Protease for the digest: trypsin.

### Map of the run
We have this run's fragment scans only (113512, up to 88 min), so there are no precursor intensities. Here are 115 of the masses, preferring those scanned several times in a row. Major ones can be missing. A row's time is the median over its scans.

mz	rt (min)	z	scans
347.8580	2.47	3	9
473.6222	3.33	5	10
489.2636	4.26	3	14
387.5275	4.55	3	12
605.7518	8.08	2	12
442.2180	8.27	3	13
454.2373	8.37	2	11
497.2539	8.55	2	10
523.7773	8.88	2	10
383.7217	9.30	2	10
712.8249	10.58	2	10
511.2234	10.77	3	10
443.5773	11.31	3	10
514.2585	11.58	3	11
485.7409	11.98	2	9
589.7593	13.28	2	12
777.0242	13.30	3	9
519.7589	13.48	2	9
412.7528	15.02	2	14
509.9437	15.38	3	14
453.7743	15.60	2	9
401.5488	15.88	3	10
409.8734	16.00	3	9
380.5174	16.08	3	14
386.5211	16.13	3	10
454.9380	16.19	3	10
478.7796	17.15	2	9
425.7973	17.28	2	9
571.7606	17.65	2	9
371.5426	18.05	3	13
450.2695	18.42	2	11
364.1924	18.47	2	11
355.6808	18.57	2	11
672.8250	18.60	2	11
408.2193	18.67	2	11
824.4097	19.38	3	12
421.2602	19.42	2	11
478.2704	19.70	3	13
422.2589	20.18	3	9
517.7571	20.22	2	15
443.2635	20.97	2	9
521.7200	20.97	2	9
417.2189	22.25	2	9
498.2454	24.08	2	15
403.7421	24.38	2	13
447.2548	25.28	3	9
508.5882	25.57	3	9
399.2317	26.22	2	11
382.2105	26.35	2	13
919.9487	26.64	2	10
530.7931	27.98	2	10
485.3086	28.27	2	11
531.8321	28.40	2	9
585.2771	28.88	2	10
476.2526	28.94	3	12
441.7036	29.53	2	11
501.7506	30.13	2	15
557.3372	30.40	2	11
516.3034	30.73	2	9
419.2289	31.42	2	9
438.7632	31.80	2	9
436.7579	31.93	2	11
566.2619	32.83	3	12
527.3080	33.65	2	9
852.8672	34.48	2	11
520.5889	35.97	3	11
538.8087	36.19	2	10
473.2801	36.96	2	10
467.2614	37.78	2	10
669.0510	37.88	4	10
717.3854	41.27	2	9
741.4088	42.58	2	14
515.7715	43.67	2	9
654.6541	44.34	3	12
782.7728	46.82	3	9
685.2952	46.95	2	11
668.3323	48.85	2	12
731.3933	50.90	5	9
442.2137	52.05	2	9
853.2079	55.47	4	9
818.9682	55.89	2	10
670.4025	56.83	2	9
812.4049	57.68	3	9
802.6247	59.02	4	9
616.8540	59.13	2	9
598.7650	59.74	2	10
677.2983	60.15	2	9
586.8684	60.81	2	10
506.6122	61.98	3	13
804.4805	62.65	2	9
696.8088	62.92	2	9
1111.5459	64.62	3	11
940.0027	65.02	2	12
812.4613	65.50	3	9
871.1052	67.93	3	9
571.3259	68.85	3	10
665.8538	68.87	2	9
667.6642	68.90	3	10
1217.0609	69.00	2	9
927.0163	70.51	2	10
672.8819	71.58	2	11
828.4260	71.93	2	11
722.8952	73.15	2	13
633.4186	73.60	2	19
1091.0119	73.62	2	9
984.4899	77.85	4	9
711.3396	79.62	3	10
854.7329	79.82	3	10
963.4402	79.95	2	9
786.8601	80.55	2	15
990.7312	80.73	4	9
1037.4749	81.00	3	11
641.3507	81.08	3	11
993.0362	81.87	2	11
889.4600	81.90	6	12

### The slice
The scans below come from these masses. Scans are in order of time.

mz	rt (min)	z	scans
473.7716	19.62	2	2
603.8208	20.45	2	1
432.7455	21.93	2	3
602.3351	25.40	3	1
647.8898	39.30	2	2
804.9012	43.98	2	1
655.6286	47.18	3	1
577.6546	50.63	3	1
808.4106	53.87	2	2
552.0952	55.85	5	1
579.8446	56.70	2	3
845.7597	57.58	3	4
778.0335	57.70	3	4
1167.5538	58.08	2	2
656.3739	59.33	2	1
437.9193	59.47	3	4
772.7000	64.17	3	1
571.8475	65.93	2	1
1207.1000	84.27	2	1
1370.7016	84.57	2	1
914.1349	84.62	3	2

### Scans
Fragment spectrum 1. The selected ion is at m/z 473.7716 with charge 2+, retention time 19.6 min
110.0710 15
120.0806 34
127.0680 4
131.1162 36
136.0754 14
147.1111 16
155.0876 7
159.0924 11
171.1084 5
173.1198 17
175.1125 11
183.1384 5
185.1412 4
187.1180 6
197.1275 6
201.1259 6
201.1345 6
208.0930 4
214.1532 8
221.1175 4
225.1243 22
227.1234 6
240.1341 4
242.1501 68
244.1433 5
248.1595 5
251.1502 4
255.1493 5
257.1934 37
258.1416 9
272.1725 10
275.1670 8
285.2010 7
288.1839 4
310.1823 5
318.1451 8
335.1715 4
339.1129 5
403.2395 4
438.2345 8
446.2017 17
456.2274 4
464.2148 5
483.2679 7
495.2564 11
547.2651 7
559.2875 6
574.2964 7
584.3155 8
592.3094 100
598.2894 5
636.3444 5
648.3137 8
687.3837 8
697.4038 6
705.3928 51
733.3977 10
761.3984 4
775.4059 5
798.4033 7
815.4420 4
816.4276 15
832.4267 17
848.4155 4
Call: LQLPGYQK
Est. probability: 99%
Interpreted peaks: immonium Y (136.0754); y(1) (147.1111); a(2) (214.1532); b(2)-NH3 (225.1243); b(2) (242.1501); y(2)-NH3 (258.1416); int(PGY) (318.1451); y(3) (438.2345); int(PGYQ) (446.2017); y(4) (495.2564); y(5) (592.3094); y(6) (705.3928); y(7)-NH3 (816.4276)

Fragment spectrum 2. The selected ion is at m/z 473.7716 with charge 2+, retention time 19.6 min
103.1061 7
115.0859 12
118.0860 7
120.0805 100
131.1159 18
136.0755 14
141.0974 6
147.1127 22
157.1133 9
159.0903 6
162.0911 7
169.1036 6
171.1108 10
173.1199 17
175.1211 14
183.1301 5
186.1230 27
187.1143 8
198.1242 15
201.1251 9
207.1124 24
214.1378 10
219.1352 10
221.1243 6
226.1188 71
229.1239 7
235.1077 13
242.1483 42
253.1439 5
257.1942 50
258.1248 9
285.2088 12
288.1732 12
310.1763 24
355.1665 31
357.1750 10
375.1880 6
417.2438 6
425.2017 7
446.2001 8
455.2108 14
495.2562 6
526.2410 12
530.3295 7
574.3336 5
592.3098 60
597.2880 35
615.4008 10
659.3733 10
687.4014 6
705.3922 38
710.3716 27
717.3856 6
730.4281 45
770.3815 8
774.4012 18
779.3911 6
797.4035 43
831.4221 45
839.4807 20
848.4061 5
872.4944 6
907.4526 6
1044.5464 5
The same precursor as scan 1 and at about the same time. Shared peaks include scan 1's b(2), y(1), y(4), y(5) and y(6).
Call: LQLPGYQK
Est. probability: 90%
Interpreted peaks: immonium Y (136.0755); y(1) (147.1127); b(2) (242.1483); y(4) (495.2562); y(5) (592.3098); y(6) (705.3922)
Likely also present: FSIATDYK (2+), giving b(2) (235.1077); y(2) (310.1763); y(3) (425.2017); y(5) (597.2880); y(6) (710.3716); y(7) (797.4035)

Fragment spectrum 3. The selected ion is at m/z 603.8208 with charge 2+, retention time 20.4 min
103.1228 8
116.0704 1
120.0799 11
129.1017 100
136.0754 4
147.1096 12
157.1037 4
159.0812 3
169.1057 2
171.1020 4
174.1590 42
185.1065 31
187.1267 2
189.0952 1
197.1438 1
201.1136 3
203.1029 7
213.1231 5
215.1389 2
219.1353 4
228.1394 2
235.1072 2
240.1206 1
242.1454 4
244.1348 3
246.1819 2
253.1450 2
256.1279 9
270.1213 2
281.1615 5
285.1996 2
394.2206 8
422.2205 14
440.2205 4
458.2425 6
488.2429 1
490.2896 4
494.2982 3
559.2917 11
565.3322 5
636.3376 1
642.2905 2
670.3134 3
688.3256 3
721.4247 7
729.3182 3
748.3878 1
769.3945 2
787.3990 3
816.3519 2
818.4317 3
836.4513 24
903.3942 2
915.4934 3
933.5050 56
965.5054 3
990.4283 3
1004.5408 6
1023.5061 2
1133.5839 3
Call: TTAPN(deam)GVAFTVK
Est. probability: 99%
Interpreted peaks: immonium F (120.0799); y(1)-H2O (129.1017); b(2) (203.1029); y(2) (246.1819); b(3)-H2O (256.1279); y(4) (494.2982); y(5) (565.3322); y(7) (721.4247); y(8) (836.4513); y(9)-H2O (915.4934); y(9) (933.5050); y(10) (1004.5408)

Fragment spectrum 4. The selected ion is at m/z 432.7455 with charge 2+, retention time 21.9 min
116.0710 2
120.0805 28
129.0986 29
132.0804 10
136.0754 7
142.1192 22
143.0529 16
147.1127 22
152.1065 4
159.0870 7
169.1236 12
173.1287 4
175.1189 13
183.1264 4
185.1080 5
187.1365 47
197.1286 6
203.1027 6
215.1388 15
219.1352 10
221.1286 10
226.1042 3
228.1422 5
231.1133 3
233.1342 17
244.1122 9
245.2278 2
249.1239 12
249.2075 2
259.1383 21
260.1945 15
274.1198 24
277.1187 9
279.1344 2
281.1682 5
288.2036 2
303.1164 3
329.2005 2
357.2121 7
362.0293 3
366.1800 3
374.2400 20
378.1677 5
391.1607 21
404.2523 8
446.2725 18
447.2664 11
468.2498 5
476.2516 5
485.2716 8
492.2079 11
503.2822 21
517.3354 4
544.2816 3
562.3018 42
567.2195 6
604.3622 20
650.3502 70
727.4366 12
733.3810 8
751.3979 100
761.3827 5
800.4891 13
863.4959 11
Call: ITFENLK
Est. probability: 95%
Interpreted peaks: immonium F (120.0805); y(1) (147.1127); b(2)-H2O (197.1286); b(2) (215.1388); y(2) (260.1945); y(3)-NH3 (357.2121); y(3) (374.2400); int(TFE) (378.1677); int(FEN) (391.1607); y(4)-H2O (485.2716); int(TFEN) (492.2079); y(4) (503.2822); y(5) (650.3502); y(6)-H2O (733.3810); y(6) (751.3979)

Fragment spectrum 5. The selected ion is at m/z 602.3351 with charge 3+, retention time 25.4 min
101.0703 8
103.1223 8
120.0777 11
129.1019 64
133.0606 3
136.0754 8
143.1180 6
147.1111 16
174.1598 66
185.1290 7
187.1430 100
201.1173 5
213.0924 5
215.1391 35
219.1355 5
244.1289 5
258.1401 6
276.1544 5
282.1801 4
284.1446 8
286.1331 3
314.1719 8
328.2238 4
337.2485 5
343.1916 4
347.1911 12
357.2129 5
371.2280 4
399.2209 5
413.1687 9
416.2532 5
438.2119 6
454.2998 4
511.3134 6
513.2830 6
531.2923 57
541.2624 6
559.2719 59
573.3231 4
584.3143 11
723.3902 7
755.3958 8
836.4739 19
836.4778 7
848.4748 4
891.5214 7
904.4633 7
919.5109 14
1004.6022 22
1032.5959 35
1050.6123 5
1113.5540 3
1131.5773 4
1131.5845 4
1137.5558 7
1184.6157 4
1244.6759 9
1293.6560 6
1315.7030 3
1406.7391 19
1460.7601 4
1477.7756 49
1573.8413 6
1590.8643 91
Call: TLLAIRPGNNPVPDAEK
Est. probability: 99%
Interpreted peaks: y(1)-H2O (129.1019); y(1) (147.1111); int(LA) (185.1290); a(2) (187.1430); b(2) (215.1391); y(2) (276.1544); b(3) (328.2238); y(3) (347.1911); int(PDAE) (413.1687); y(5)-H2O (541.2624); y(5) (559.2719); y(7) (755.3958); b(10)-H2O (1032.5959); b(10) (1050.6123); y(11) (1137.5558); y(12) (1293.6560); y(13) (1406.7391); y(14)-NH3 (1460.7601); y(14) (1477.7756); y(15)-NH3 (1573.8413); y(15) (1590.8643)

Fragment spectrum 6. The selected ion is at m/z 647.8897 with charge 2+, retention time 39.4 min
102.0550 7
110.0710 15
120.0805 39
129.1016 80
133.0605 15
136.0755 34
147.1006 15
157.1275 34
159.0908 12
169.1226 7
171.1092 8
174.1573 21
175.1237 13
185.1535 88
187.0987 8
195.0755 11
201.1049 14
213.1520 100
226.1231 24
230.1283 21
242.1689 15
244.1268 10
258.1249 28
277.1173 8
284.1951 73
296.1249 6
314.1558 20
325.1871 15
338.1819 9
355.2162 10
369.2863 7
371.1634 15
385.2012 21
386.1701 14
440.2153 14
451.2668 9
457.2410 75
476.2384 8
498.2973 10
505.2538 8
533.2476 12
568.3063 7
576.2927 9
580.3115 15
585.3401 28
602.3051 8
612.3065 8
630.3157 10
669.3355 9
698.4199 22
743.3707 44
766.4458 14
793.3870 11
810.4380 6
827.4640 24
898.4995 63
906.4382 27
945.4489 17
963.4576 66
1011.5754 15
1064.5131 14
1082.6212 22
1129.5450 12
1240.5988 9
Call: VLAIAEIKPQVN
Est. probability: 99%
Interpreted peaks: immonium E (102.0550); y(1) (133.0605); b(3) (284.1951); int(PQV) (325.1871); y(4)-NH3 (440.2153); y(4) (457.2410); y(5)-NH3 (568.3063); y(5) (585.3401); y(6) (698.4199); y(7)-NH3 (810.4380); y(7) (827.4640); y(8) (898.4995); y(9) (1011.5754); y(10) (1082.6212)

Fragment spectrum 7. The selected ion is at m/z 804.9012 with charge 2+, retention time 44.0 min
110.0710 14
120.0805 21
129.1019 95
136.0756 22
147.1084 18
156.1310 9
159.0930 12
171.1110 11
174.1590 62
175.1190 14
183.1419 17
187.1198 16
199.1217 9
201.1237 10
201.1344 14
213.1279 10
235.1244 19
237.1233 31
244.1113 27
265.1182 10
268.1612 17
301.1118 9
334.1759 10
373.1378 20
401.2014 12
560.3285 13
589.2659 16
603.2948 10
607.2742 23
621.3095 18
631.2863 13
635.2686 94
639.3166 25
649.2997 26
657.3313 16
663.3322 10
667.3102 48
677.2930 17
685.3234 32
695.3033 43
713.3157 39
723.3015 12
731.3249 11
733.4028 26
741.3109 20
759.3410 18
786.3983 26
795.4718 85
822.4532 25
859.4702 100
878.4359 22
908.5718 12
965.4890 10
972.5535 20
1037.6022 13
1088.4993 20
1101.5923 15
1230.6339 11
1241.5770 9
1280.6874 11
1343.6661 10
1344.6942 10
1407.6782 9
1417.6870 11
Call: TYNEEIPVEM(ox)LVR
Est. probability: 99%
Interpreted peaks: immonium Y (136.0756); y(1) (175.1190); a(2) (237.1233); b(2) (265.1182); y(7)-CH4SO (795.4718); y(7) (859.4702); y(8) (972.5535); y(9)-CH4SO (1037.6022); y(9) (1101.5923); y(10) (1230.6339); y(11)-CH4SO (1280.6874); y(11) (1344.6942)

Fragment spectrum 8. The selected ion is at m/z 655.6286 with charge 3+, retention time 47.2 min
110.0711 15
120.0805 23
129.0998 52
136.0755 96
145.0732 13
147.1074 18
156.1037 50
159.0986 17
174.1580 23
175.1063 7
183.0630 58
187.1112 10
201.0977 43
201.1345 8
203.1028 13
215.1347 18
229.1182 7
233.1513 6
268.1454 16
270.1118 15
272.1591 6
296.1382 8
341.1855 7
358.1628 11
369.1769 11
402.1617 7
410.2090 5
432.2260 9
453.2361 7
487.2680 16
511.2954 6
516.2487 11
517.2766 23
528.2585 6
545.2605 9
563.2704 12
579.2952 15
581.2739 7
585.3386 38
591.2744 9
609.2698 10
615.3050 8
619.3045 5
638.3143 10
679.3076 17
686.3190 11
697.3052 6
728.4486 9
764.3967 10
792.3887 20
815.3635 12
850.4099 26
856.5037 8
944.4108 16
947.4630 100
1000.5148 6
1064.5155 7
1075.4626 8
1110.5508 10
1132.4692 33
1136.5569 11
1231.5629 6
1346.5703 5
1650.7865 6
Call: IEDLFDVGMEEASESHR isolated at M+1
Est. probability: 90%
Interpreted peaks: immonium H (110.0711); immonium F (120.0805); a(2) (215.1347); b(3) (358.1628); b(4)-H2O (453.2361); y(4) (528.2585); y(6) (686.3190); y(7) (815.3635); y(8) (944.4108); y(9) (1075.4626); y(10) (1132.4692); y(12) (1346.5703)

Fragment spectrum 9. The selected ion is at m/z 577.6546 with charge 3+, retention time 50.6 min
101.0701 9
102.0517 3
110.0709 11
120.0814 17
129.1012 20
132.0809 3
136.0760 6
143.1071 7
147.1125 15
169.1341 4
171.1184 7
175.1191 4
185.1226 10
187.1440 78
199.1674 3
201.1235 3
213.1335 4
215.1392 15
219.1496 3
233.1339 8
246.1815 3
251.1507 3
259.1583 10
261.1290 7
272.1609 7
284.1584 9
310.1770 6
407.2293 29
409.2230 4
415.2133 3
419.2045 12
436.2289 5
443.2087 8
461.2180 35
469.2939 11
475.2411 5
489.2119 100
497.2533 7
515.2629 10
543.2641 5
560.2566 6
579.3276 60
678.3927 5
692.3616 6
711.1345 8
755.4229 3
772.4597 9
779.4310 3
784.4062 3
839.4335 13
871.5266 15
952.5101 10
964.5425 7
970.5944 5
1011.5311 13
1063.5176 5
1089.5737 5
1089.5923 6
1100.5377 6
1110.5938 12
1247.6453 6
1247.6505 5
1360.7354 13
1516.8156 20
Call: TLGVLGTHLFGEVPYK
Est. probability: 99%
Interpreted peaks: immonium H (110.0709); immonium F (120.0814); y(1)-H2O (129.1012); immonium Y (136.0760); y(1) (147.1125); a(2) (187.1440); b(2) (215.1392); b(3) (272.1609); y(2) (310.1770); y(3) (407.2293); int(LGTH) (409.2230); y(6) (692.3616); y(7) (839.4335); y(8) (952.5101); y(9) (1089.5737); y(11) (1247.6453); y(12) (1360.7354); y(14) (1516.8156)

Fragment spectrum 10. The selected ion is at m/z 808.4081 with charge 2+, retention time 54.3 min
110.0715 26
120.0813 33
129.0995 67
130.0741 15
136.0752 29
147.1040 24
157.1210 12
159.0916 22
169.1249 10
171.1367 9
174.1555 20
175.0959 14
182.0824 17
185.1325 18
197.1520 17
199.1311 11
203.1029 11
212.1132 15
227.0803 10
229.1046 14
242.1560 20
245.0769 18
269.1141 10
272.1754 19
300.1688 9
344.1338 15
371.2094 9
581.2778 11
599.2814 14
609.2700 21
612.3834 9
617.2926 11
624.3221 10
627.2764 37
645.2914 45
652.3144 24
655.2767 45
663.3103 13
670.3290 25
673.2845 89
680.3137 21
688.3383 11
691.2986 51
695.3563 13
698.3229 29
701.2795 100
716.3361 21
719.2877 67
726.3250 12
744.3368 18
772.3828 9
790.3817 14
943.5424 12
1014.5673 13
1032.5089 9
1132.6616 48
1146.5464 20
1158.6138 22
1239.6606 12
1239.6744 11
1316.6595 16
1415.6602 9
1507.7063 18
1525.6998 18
Call: unassigned

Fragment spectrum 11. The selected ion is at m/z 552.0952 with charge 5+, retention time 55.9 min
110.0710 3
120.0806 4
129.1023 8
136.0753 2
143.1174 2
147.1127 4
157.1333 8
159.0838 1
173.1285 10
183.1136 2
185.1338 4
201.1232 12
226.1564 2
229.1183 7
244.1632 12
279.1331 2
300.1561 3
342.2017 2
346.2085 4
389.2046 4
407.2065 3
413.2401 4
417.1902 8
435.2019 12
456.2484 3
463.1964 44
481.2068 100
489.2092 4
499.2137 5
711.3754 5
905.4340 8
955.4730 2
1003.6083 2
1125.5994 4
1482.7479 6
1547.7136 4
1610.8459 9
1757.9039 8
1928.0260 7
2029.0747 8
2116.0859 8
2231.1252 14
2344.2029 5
Call: IDIAIDSTGIFKELDSAQKHIDAGAK
Est. probability: 99%
Interpreted peaks: immonium H (110.0710); immonium F (120.0806); y(1)-H2O (129.1023); y(1) (147.1127); a(2) (201.1232); b(2) (229.1183); int(DIA) (300.1561); b(3) (342.2017); y(4) (346.2085); b(4) (413.2401); y(7) (711.3754); y(11) (1125.5994); y(14) (1482.7479); y(15) (1610.8459); y(16) (1757.9039); y(18) (1928.0260); y(19) (2029.0747); y(20) (2116.0859); y(21) (2231.1252); y(22) (2344.2029)

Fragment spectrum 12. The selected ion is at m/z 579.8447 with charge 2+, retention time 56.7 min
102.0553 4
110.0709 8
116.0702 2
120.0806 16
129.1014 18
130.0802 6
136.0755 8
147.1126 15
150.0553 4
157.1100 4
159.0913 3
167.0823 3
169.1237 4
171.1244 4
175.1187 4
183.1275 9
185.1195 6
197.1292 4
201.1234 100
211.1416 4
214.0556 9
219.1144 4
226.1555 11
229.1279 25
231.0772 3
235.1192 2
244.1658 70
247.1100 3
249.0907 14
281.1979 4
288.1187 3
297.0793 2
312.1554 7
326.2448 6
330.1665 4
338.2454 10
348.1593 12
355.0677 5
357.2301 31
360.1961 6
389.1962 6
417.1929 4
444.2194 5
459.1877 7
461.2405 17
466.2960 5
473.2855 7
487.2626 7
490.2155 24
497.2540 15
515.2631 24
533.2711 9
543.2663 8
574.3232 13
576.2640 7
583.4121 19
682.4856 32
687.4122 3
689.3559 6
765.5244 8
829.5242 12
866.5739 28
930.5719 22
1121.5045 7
Call: DITM(ox)VLILPK
Est. probability: 99%
Interpreted peaks: y(1)-H2O (129.1014); y(1) (147.1126); a(2) (201.1234); int(M(ox)V-CO) (219.1144); y(2)-H2O (226.1555); y(2) (244.1658); int(M(ox)V) (247.1100); int(TM(ox)) (249.0907); b(3)-H2O (312.1554); int(VLI) (326.2448); b(3) (330.1665); int(TM(ox)V) (348.1593); int(M(ox)VL) (360.1961); b(4)-H2O (459.1877); int(ITM(ox)V) (461.2405); b(5) (576.2640); y(5) (583.4121); y(6) (682.4856); b(6) (689.3559); y(7)-CH4SO (765.5244); y(7) (829.5242); y(8)-CH4SO (866.5739); y(8) (930.5719)

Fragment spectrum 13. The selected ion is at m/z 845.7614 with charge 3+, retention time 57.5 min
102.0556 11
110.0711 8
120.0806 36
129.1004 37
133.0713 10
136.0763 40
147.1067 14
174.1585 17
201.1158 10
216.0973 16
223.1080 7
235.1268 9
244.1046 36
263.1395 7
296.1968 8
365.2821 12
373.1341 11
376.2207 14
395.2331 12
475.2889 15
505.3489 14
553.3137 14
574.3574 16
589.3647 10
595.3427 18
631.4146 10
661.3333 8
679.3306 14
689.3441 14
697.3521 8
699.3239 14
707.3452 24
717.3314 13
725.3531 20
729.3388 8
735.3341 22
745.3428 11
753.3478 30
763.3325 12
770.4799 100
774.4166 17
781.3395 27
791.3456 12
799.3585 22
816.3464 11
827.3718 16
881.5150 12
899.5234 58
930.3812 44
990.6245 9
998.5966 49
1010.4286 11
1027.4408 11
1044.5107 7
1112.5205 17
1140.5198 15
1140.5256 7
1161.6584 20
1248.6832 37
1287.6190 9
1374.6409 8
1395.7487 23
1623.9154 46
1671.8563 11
Call: NEEEDAKNPLFSYVEPVVVASAK
Est. probability: 99%
Interpreted peaks: immonium E (102.0556); immonium F (120.0806); immonium Y (136.0763); a(2) (216.0973); int(YV) (263.1395); int(PVV) (296.1968); b(3) (373.1341); y(4) (376.2207); y(5) (475.2889); y(6) (574.3574); y(8) (770.4799); b(7) (816.3464); y(9)-H2O (881.5150); y(9) (899.5234); b(8) (930.3812); y(10) (998.5966); b(9) (1027.4408); a(10) (1112.5205); b(10) (1140.5198); y(11) (1161.6584); y(12) (1248.6832); b(12) (1374.6409); y(13) (1395.7487)

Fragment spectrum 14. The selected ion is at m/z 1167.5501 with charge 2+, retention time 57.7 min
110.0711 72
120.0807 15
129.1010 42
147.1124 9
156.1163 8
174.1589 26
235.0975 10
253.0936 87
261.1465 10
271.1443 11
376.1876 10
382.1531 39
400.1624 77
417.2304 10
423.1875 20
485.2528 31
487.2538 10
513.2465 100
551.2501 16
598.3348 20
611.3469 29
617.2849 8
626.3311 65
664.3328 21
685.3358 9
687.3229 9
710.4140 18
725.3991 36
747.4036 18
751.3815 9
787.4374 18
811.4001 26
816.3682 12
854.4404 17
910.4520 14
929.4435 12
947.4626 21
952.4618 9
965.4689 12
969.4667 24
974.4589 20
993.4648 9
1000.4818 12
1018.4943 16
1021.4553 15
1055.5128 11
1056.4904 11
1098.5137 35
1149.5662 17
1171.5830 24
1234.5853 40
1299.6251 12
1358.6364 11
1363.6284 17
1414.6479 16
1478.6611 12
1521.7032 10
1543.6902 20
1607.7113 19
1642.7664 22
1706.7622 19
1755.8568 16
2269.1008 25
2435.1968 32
Call: HDFIIVEDEPYYFLQM(ox)EK isolated at M+2
Est. probability: 99%
Interpreted peaks: immonium H (110.0711); immonium F (120.0807); y(1)-H2O (129.1010); y(1) (147.1124); b(2) (253.0936); int(DFI) (376.1876); b(3)-H2O (382.1531); b(3) (400.1624); y(3) (423.1875); a(4) (485.2528); y(4)-CH4SO (487.2538); b(4) (513.2465); y(4) (551.2501); a(5) (598.3348); b(5) (626.3311); y(5) (664.3328); b(6) (725.3991); y(6)-CH4SO (747.4036); y(6) (811.4001); b(7) (854.4404); b(8) (969.4667); y(7) (974.4589); b(9) (1098.5137); y(9) (1234.5853); y(10)-CH4SO (1299.6251); b(11) (1358.6364); y(10) (1363.6284); y(11)-CH4SO (1414.6479); y(11) (1478.6611); b(12) (1521.7032); y(12)-CH4SO (1543.6902); y(12) (1607.7113); y(13)-CH4SO (1642.7664); y(13) (1706.7622); y(14)-CH4SO (1755.8568)

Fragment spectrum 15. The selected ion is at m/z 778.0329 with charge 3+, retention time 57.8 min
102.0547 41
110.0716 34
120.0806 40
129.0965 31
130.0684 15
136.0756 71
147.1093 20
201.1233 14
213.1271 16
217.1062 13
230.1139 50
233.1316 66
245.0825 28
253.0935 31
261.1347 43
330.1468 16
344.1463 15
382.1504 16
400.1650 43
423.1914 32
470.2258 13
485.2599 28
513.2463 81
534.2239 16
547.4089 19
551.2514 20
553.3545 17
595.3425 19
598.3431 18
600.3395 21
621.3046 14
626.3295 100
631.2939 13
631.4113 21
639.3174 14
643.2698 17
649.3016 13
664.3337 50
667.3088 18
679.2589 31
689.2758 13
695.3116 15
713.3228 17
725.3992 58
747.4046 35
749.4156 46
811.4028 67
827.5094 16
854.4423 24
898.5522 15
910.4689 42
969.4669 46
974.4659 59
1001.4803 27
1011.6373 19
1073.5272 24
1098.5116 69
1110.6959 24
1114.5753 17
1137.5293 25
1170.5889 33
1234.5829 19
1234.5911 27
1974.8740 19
Call: HDFIIVEDEPYYFLQM(ox)EK
Est. probability: 99%
Interpreted peaks: immonium E (102.0547); immonium H (110.0716); immonium F (120.0806); y(2)-NH3++ (130.0684); immonium Y (136.0756); b(2) (253.0935); int(VED) (344.1463); b(3)-H2O (382.1504); b(3) (400.1650); y(3) (423.1914); b(4) (513.2463); y(4)-NH3 (534.2239); y(4) (551.2514); y(5)-CH4SO (600.3395); b(5) (626.3295); y(5) (664.3337); b(6) (725.3992); y(6)-CH4SO (747.4046); y(6) (811.4028); b(7) (854.4423); y(7)-CH4SO (910.4689); b(8) (969.4669); y(7) (974.4659); y(8)-CH4SO (1073.5272); b(9) (1098.5116); y(8) (1137.5293); y(9)-CH4SO (1170.5889); y(9) (1234.5829)

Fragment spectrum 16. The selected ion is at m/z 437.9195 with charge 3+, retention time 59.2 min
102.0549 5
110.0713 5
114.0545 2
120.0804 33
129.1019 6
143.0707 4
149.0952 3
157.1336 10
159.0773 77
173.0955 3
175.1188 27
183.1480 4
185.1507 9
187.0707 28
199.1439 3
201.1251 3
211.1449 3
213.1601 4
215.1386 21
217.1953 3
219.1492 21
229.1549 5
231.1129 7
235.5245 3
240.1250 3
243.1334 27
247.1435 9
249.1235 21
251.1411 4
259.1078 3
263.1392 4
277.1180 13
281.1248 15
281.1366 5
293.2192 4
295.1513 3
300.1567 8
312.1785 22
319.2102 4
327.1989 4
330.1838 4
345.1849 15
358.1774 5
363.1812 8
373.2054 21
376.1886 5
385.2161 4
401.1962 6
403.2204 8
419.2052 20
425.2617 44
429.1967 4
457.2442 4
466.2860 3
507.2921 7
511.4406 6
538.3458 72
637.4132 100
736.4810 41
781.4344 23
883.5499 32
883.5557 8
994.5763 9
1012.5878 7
Call: DALEFVVLLHR
Est. probability: 99%
Interpreted peaks: immonium E (102.0549); immonium H (110.0713); immonium F (120.0804); a(2) (159.0773); y(1) (175.1188); b(2) (187.0707); int(VV) (199.1439); int(VL) (213.1601); int(LE-CO) (215.1386); int(FV-CO) (219.1492); int(LE) (243.1334); int(FV) (247.1435); int(EF-CO) (249.1235); int(EF-H2O) (259.1078); int(EF) (277.1180); y(2)-NH3 (295.1513); b(3) (300.1567); y(2) (312.1785); y(5)++ (319.2102); int(EFV-H2O) (358.1774); int(EFV) (376.1886); y(3) (425.2617); b(4) (429.1967); y(4) (538.3458); y(5) (637.4132); y(6) (736.4810); y(7) (883.5499); y(8)-H2O (994.5763); y(8) (1012.5878)

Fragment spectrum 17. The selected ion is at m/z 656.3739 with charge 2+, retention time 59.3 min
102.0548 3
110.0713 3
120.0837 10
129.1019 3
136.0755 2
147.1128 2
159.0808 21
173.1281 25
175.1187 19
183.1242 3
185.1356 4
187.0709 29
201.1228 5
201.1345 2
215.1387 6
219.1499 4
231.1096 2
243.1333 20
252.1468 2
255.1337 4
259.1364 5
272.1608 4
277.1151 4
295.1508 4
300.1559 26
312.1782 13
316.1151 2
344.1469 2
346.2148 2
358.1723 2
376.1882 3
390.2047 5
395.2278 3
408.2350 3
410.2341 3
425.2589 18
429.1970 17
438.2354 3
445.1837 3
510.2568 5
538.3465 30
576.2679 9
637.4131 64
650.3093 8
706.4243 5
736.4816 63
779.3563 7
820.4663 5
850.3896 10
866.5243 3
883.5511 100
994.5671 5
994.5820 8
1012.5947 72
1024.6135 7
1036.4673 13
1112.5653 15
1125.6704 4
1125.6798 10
The same neutral mass as scan 16, in a different charge state and at about the same time. Shared peaks include that scan's y(1), y(2), y(3), y(4), y(5), y(6), y(7) and y(8).
Call: DALEFVVLLHR
Est. probability: 99%
Interpreted peaks: immonium E (102.0548); immonium H (110.0713); y(1) (175.1187); b(2) (187.0709); int(LE-CO) (215.1387); int(LE) (243.1333); a(3) (272.1608); y(2)-NH3 (295.1508); b(3) (300.1559); y(2) (312.1782); int(FVV) (346.2148); int(EFV) (376.1882); int(LEF) (390.2047); y(3)-NH3 (408.2350); y(3) (425.2589); b(4) (429.1970); y(4) (538.3465); b(5) (576.2679); y(5) (637.4131); y(6) (736.4816); y(7)-NH3 (866.5243); y(7) (883.5511); y(8)-H2O (994.5820); y(8) (1012.5947); y(9) (1125.6798)

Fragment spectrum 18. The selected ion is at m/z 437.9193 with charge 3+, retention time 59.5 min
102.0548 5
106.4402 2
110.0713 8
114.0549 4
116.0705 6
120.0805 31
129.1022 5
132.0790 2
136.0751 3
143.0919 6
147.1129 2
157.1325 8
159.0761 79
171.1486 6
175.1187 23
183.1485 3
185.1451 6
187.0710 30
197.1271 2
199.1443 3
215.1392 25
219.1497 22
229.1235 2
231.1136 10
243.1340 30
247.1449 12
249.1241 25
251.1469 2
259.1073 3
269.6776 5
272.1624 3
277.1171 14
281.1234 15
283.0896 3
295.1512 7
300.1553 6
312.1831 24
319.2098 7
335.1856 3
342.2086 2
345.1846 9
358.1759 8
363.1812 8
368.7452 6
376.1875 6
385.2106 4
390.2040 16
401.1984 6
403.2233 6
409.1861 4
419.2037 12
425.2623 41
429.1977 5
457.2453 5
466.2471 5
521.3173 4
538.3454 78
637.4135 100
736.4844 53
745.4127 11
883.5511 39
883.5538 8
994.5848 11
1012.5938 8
Same precursor as scan 16 and at about the same time. Shared peaks include scan 16's y(1), y(3), y(4), y(5), y(5)++, y(6), y(7) and y(8).
Call: DALEFVVLLHR
Est. probability: 99%
Interpreted peaks: immonium E (102.0548); immonium H (110.0713); immonium F (120.0805); a(2) (159.0761); int(VV-CO) (171.1486); y(1) (175.1187); b(2) (187.0710); int(VV) (199.1443); int(LE-CO) (215.1392); int(FV-CO) (219.1497); int(LE) (243.1340); int(FV) (247.1449); int(EF-CO) (249.1241); int(EF-H2O) (259.1073); y(4)++ (269.6776); a(3) (272.1624); int(EF) (277.1171); y(2)-NH3 (295.1512); b(3) (300.1553); y(5)++ (319.2098); int(EFV-H2O) (358.1759); y(6)++ (368.7452); int(EFV) (376.1875); int(LEF) (390.2040); y(3) (425.2623); b(4) (429.1977); y(4)-NH3 (521.3173); y(4) (538.3454); y(5) (637.4135); y(6) (736.4844); y(7) (883.5511); y(8)-H2O (994.5848); y(8) (1012.5938)

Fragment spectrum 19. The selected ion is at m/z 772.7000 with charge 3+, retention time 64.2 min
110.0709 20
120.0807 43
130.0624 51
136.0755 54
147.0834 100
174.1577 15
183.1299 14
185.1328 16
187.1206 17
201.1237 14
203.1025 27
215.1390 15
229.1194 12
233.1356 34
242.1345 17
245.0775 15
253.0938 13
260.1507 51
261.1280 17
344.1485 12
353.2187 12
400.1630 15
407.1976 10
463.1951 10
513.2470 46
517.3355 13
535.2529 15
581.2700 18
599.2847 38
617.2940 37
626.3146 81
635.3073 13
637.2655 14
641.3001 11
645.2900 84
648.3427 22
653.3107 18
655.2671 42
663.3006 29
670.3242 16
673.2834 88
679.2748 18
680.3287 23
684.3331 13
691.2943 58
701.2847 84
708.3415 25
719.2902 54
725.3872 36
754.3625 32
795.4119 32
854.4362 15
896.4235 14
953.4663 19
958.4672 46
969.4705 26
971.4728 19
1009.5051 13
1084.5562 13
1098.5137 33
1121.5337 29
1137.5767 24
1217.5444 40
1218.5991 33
Compared with scan 15, the neutral mass is about 16.00 Da lighter. Shared peaks include that scan's b(2), b(3), b(4), b(6), b(7), b(8) and b(9). Moved by the same mass: scan 15's y(3) to 407.1976, y(4) to 535.2529, y(5) to 648.3427, y(6) to 795.4119, y(7) to 958.4672.
Call: HDFIIVEDEPYYFLQMEK
Est. probability: 99%
Interpreted peaks: immonium H (110.0709); immonium F (120.0807); immonium Y (136.0755); b(2) (253.0938); int(VED) (344.1485); b(3) (400.1630); y(3) (407.1976); b(4) (513.2470); y(4) (535.2529); y(5) (648.3427); b(6) (725.3872); y(6) (795.4119); b(7) (854.4362); y(7) (958.4672); b(8) (969.4705); b(9) (1098.5137); y(8) (1121.5337); y(9) (1218.5991)

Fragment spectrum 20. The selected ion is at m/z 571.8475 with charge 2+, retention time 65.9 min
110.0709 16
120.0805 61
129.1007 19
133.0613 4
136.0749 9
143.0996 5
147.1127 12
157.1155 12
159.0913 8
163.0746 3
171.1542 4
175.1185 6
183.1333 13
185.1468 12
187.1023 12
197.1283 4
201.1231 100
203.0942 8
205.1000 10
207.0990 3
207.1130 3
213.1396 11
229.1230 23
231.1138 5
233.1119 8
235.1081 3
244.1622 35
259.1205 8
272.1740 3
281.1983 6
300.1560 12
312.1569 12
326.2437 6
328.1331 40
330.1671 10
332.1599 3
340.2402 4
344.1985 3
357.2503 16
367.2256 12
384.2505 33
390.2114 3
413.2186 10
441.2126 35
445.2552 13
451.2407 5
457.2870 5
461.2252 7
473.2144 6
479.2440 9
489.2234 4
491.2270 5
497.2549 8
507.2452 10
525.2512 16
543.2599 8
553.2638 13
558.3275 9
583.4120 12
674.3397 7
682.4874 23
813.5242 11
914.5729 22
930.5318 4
Compared with scan 12, the neutral mass is about 15.99 Da lighter. Recurring here: that scan's b(3), y(1), y(2), y(5) and y(6). Shifted by that mass: that scan's y(7) to 813.5242, y(8) to 914.5729.
Call: DITMVLILPK
Est. probability: 99%
Interpreted peaks: y(1)-H2O (129.1007); y(1) (147.1127); a(2) (201.1231); y(2) (244.1622); b(3)-H2O (312.1569); int(VLI) (326.2437); b(3) (330.1671); int(MVL) (344.1985); y(3) (357.2503); int(MVLI) (457.2870); y(5) (583.4120); y(6) (682.4874); y(7) (813.5242); y(8) (914.5729)

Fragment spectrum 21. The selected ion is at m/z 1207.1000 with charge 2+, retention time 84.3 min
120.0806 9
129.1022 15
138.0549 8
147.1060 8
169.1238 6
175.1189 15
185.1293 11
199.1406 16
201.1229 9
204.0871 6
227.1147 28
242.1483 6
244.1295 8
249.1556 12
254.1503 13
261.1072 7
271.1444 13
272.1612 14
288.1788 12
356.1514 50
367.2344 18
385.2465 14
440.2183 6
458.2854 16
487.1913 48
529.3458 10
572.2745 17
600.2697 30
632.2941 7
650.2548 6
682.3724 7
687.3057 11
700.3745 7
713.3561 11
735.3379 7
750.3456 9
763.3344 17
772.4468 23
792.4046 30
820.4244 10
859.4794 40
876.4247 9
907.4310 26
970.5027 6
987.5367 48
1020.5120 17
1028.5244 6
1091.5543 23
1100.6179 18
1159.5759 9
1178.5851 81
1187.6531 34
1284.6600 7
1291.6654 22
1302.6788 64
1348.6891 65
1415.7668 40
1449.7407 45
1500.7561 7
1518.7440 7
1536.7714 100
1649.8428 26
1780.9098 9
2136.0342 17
Call: IYPEEMISTGISAIDTMNSIAR isolated at M+1
Est. probability: 99%
Interpreted peaks: y(1) (175.1189); int(AI) (185.1293); int(IS) (201.1229); int(TGI-H2O) (254.1503); int(TGI) (272.1612); int(ISAI) (385.2465); int(PEEMI) (600.2697); b(5) (632.2941); int(PEEMIS) (687.3057); a(6) (735.3379); b(6) (763.3344); y(7) (792.4046); b(7) (876.4247); y(8) (907.4310); y(9) (1020.5120); y(10) (1091.5543); y(11) (1178.5851); y(12) (1291.6654); y(13) (1348.6891); y(14) (1449.7407); y(15) (1536.7714); y(16) (1649.8428); y(17) (1780.9098); y(20) (2136.0342)

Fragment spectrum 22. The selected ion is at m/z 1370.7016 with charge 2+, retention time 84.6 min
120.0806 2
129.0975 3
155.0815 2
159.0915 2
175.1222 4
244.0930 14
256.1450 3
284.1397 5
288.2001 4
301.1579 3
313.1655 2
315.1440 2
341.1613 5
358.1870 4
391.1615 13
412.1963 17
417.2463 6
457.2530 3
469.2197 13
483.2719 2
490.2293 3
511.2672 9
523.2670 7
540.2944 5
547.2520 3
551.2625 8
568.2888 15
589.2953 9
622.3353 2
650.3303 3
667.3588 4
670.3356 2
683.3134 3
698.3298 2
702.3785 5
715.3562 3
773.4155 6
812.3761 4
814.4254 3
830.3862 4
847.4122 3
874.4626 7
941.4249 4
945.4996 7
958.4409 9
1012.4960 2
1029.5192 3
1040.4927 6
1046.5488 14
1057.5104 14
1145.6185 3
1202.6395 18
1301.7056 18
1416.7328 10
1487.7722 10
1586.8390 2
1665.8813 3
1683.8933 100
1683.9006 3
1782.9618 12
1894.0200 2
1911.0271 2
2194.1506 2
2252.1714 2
Call: DQFVGPWQVPVADVGVTATALGDEIR
Est. probability: 99%
Interpreted peaks: immonium F (120.0806); int(GP) (155.0815); immonium W (159.0915); b(2) (244.0930); int(PW-CO) (256.1450); int(PW) (284.1397); y(2) (288.2001); int(WQ) (315.1440); int(GPW) (341.1613); b(3) (391.1615); int(PWQ) (412.1963); y(3) (417.2463); int(GPWQ) (469.2197); b(4) (490.2293); int(PWQV) (511.2672); b(5) (547.2520); y(5) (589.2953); y(6) (702.3785); y(7) (773.4155); b(7)-H2O (812.3761); b(7) (830.3862); y(8) (874.4626); b(8)-NH3 (941.4249); y(9) (945.4996); b(8) (958.4409); y(10)-NH3 (1029.5192); b(9)-NH3 (1040.4927); y(10) (1046.5488); b(9) (1057.5104); y(11) (1145.6185); y(12) (1202.6395); y(13) (1301.7056); y(14) (1416.7328); y(15) (1487.7722); y(16) (1586.8390); y(17)-H2O (1665.8813); y(17) (1683.8933); y(18) (1782.9618); y(19) (1911.0271); y(21) (2194.1506)

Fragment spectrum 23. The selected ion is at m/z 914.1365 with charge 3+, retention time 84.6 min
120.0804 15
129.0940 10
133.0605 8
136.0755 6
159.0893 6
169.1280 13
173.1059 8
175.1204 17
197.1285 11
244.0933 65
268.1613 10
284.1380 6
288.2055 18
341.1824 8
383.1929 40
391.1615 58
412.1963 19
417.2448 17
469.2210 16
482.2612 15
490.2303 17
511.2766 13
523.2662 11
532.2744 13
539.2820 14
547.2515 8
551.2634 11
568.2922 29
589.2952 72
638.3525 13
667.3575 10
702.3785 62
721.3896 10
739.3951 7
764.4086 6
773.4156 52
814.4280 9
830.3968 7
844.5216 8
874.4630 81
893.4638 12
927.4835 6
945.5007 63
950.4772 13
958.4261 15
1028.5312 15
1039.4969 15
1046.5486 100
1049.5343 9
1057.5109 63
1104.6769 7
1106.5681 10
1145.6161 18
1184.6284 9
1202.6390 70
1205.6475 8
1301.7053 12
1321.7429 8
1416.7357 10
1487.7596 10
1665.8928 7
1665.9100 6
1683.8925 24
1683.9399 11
The same neutral mass as scan 22, at another charge and at about the same time. The peaks in common include that scan's y(9), y(10), y(11), y(12), y(13), y(14), y(15) and y(17).
Call: DQFVGPWQVPVADVGVTATALGDEIR
Est. probability: 99%
Interpreted peaks: immonium F (120.0804); immonium W (159.0893); y(1) (175.1204); int(VP) (197.1285); b(2) (244.0933); int(PW) (284.1380); y(2) (288.2055); int(PVAD) (383.1929); b(3) (391.1615); int(PWQ) (412.1963); y(3) (417.2448); int(GPWQ) (469.2210); int(PVADV) (482.2612); b(4) (490.2303); y(4) (532.2744); int(PVADVG) (539.2820); b(5) (547.2515); y(5) (589.2952); y(6) (702.3785); y(7) (773.4156); y(8) (874.4630); y(9)-H2O (927.4835); y(9) (945.5007); y(10)-H2O (1028.5312); b(9)-H2O (1039.4969); y(10) (1046.5486); b(9) (1057.5109); y(11) (1145.6161); y(12)-H2O (1184.6284); y(12) (1202.6390); y(13) (1301.7053); y(14) (1416.7357); y(15) (1487.7596); y(17)-H2O (1665.8928); y(17) (1683.8925)

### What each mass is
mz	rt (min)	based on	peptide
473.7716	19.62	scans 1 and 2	LQLPGYQK
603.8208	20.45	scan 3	TTAPN(deam)GVAFTVK
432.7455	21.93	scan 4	ITFENLK
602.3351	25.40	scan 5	TLLAIRPGNNPVPDAEK
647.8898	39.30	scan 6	VLAIAEIKPQVN
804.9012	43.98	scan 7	TYNEEIPVEM(ox)LVR
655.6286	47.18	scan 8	IEDLFDVGMEEASESHR isolated at M+1
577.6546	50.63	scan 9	TLGVLGTHLFGEVPYK
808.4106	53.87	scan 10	not assigned
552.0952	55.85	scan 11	IDIAIDSTGIFKELDSAQKHIDAGAK
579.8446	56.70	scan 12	DITM(ox)VLILPK
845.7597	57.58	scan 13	NEEEDAKNPLFSYVEPVVVASAK
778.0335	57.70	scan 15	HDFIIVEDEPYYFLQM(ox)EK
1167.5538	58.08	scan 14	HDFIIVEDEPYYFLQM(ox)EK isolated at M+2
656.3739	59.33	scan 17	DALEFVVLLHR
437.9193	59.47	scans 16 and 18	DALEFVVLLHR
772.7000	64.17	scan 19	HDFIIVEDEPYYFLQMEK
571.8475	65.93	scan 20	DITMVLILPK
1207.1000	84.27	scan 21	IYPEEMISTGISAIDTMNSIAR isolated at M+1
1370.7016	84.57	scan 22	DQFVGPWQVPVADVGVTATALGDEIR
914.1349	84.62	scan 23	DQFVGPWQVPVADVGVTATALGDEIR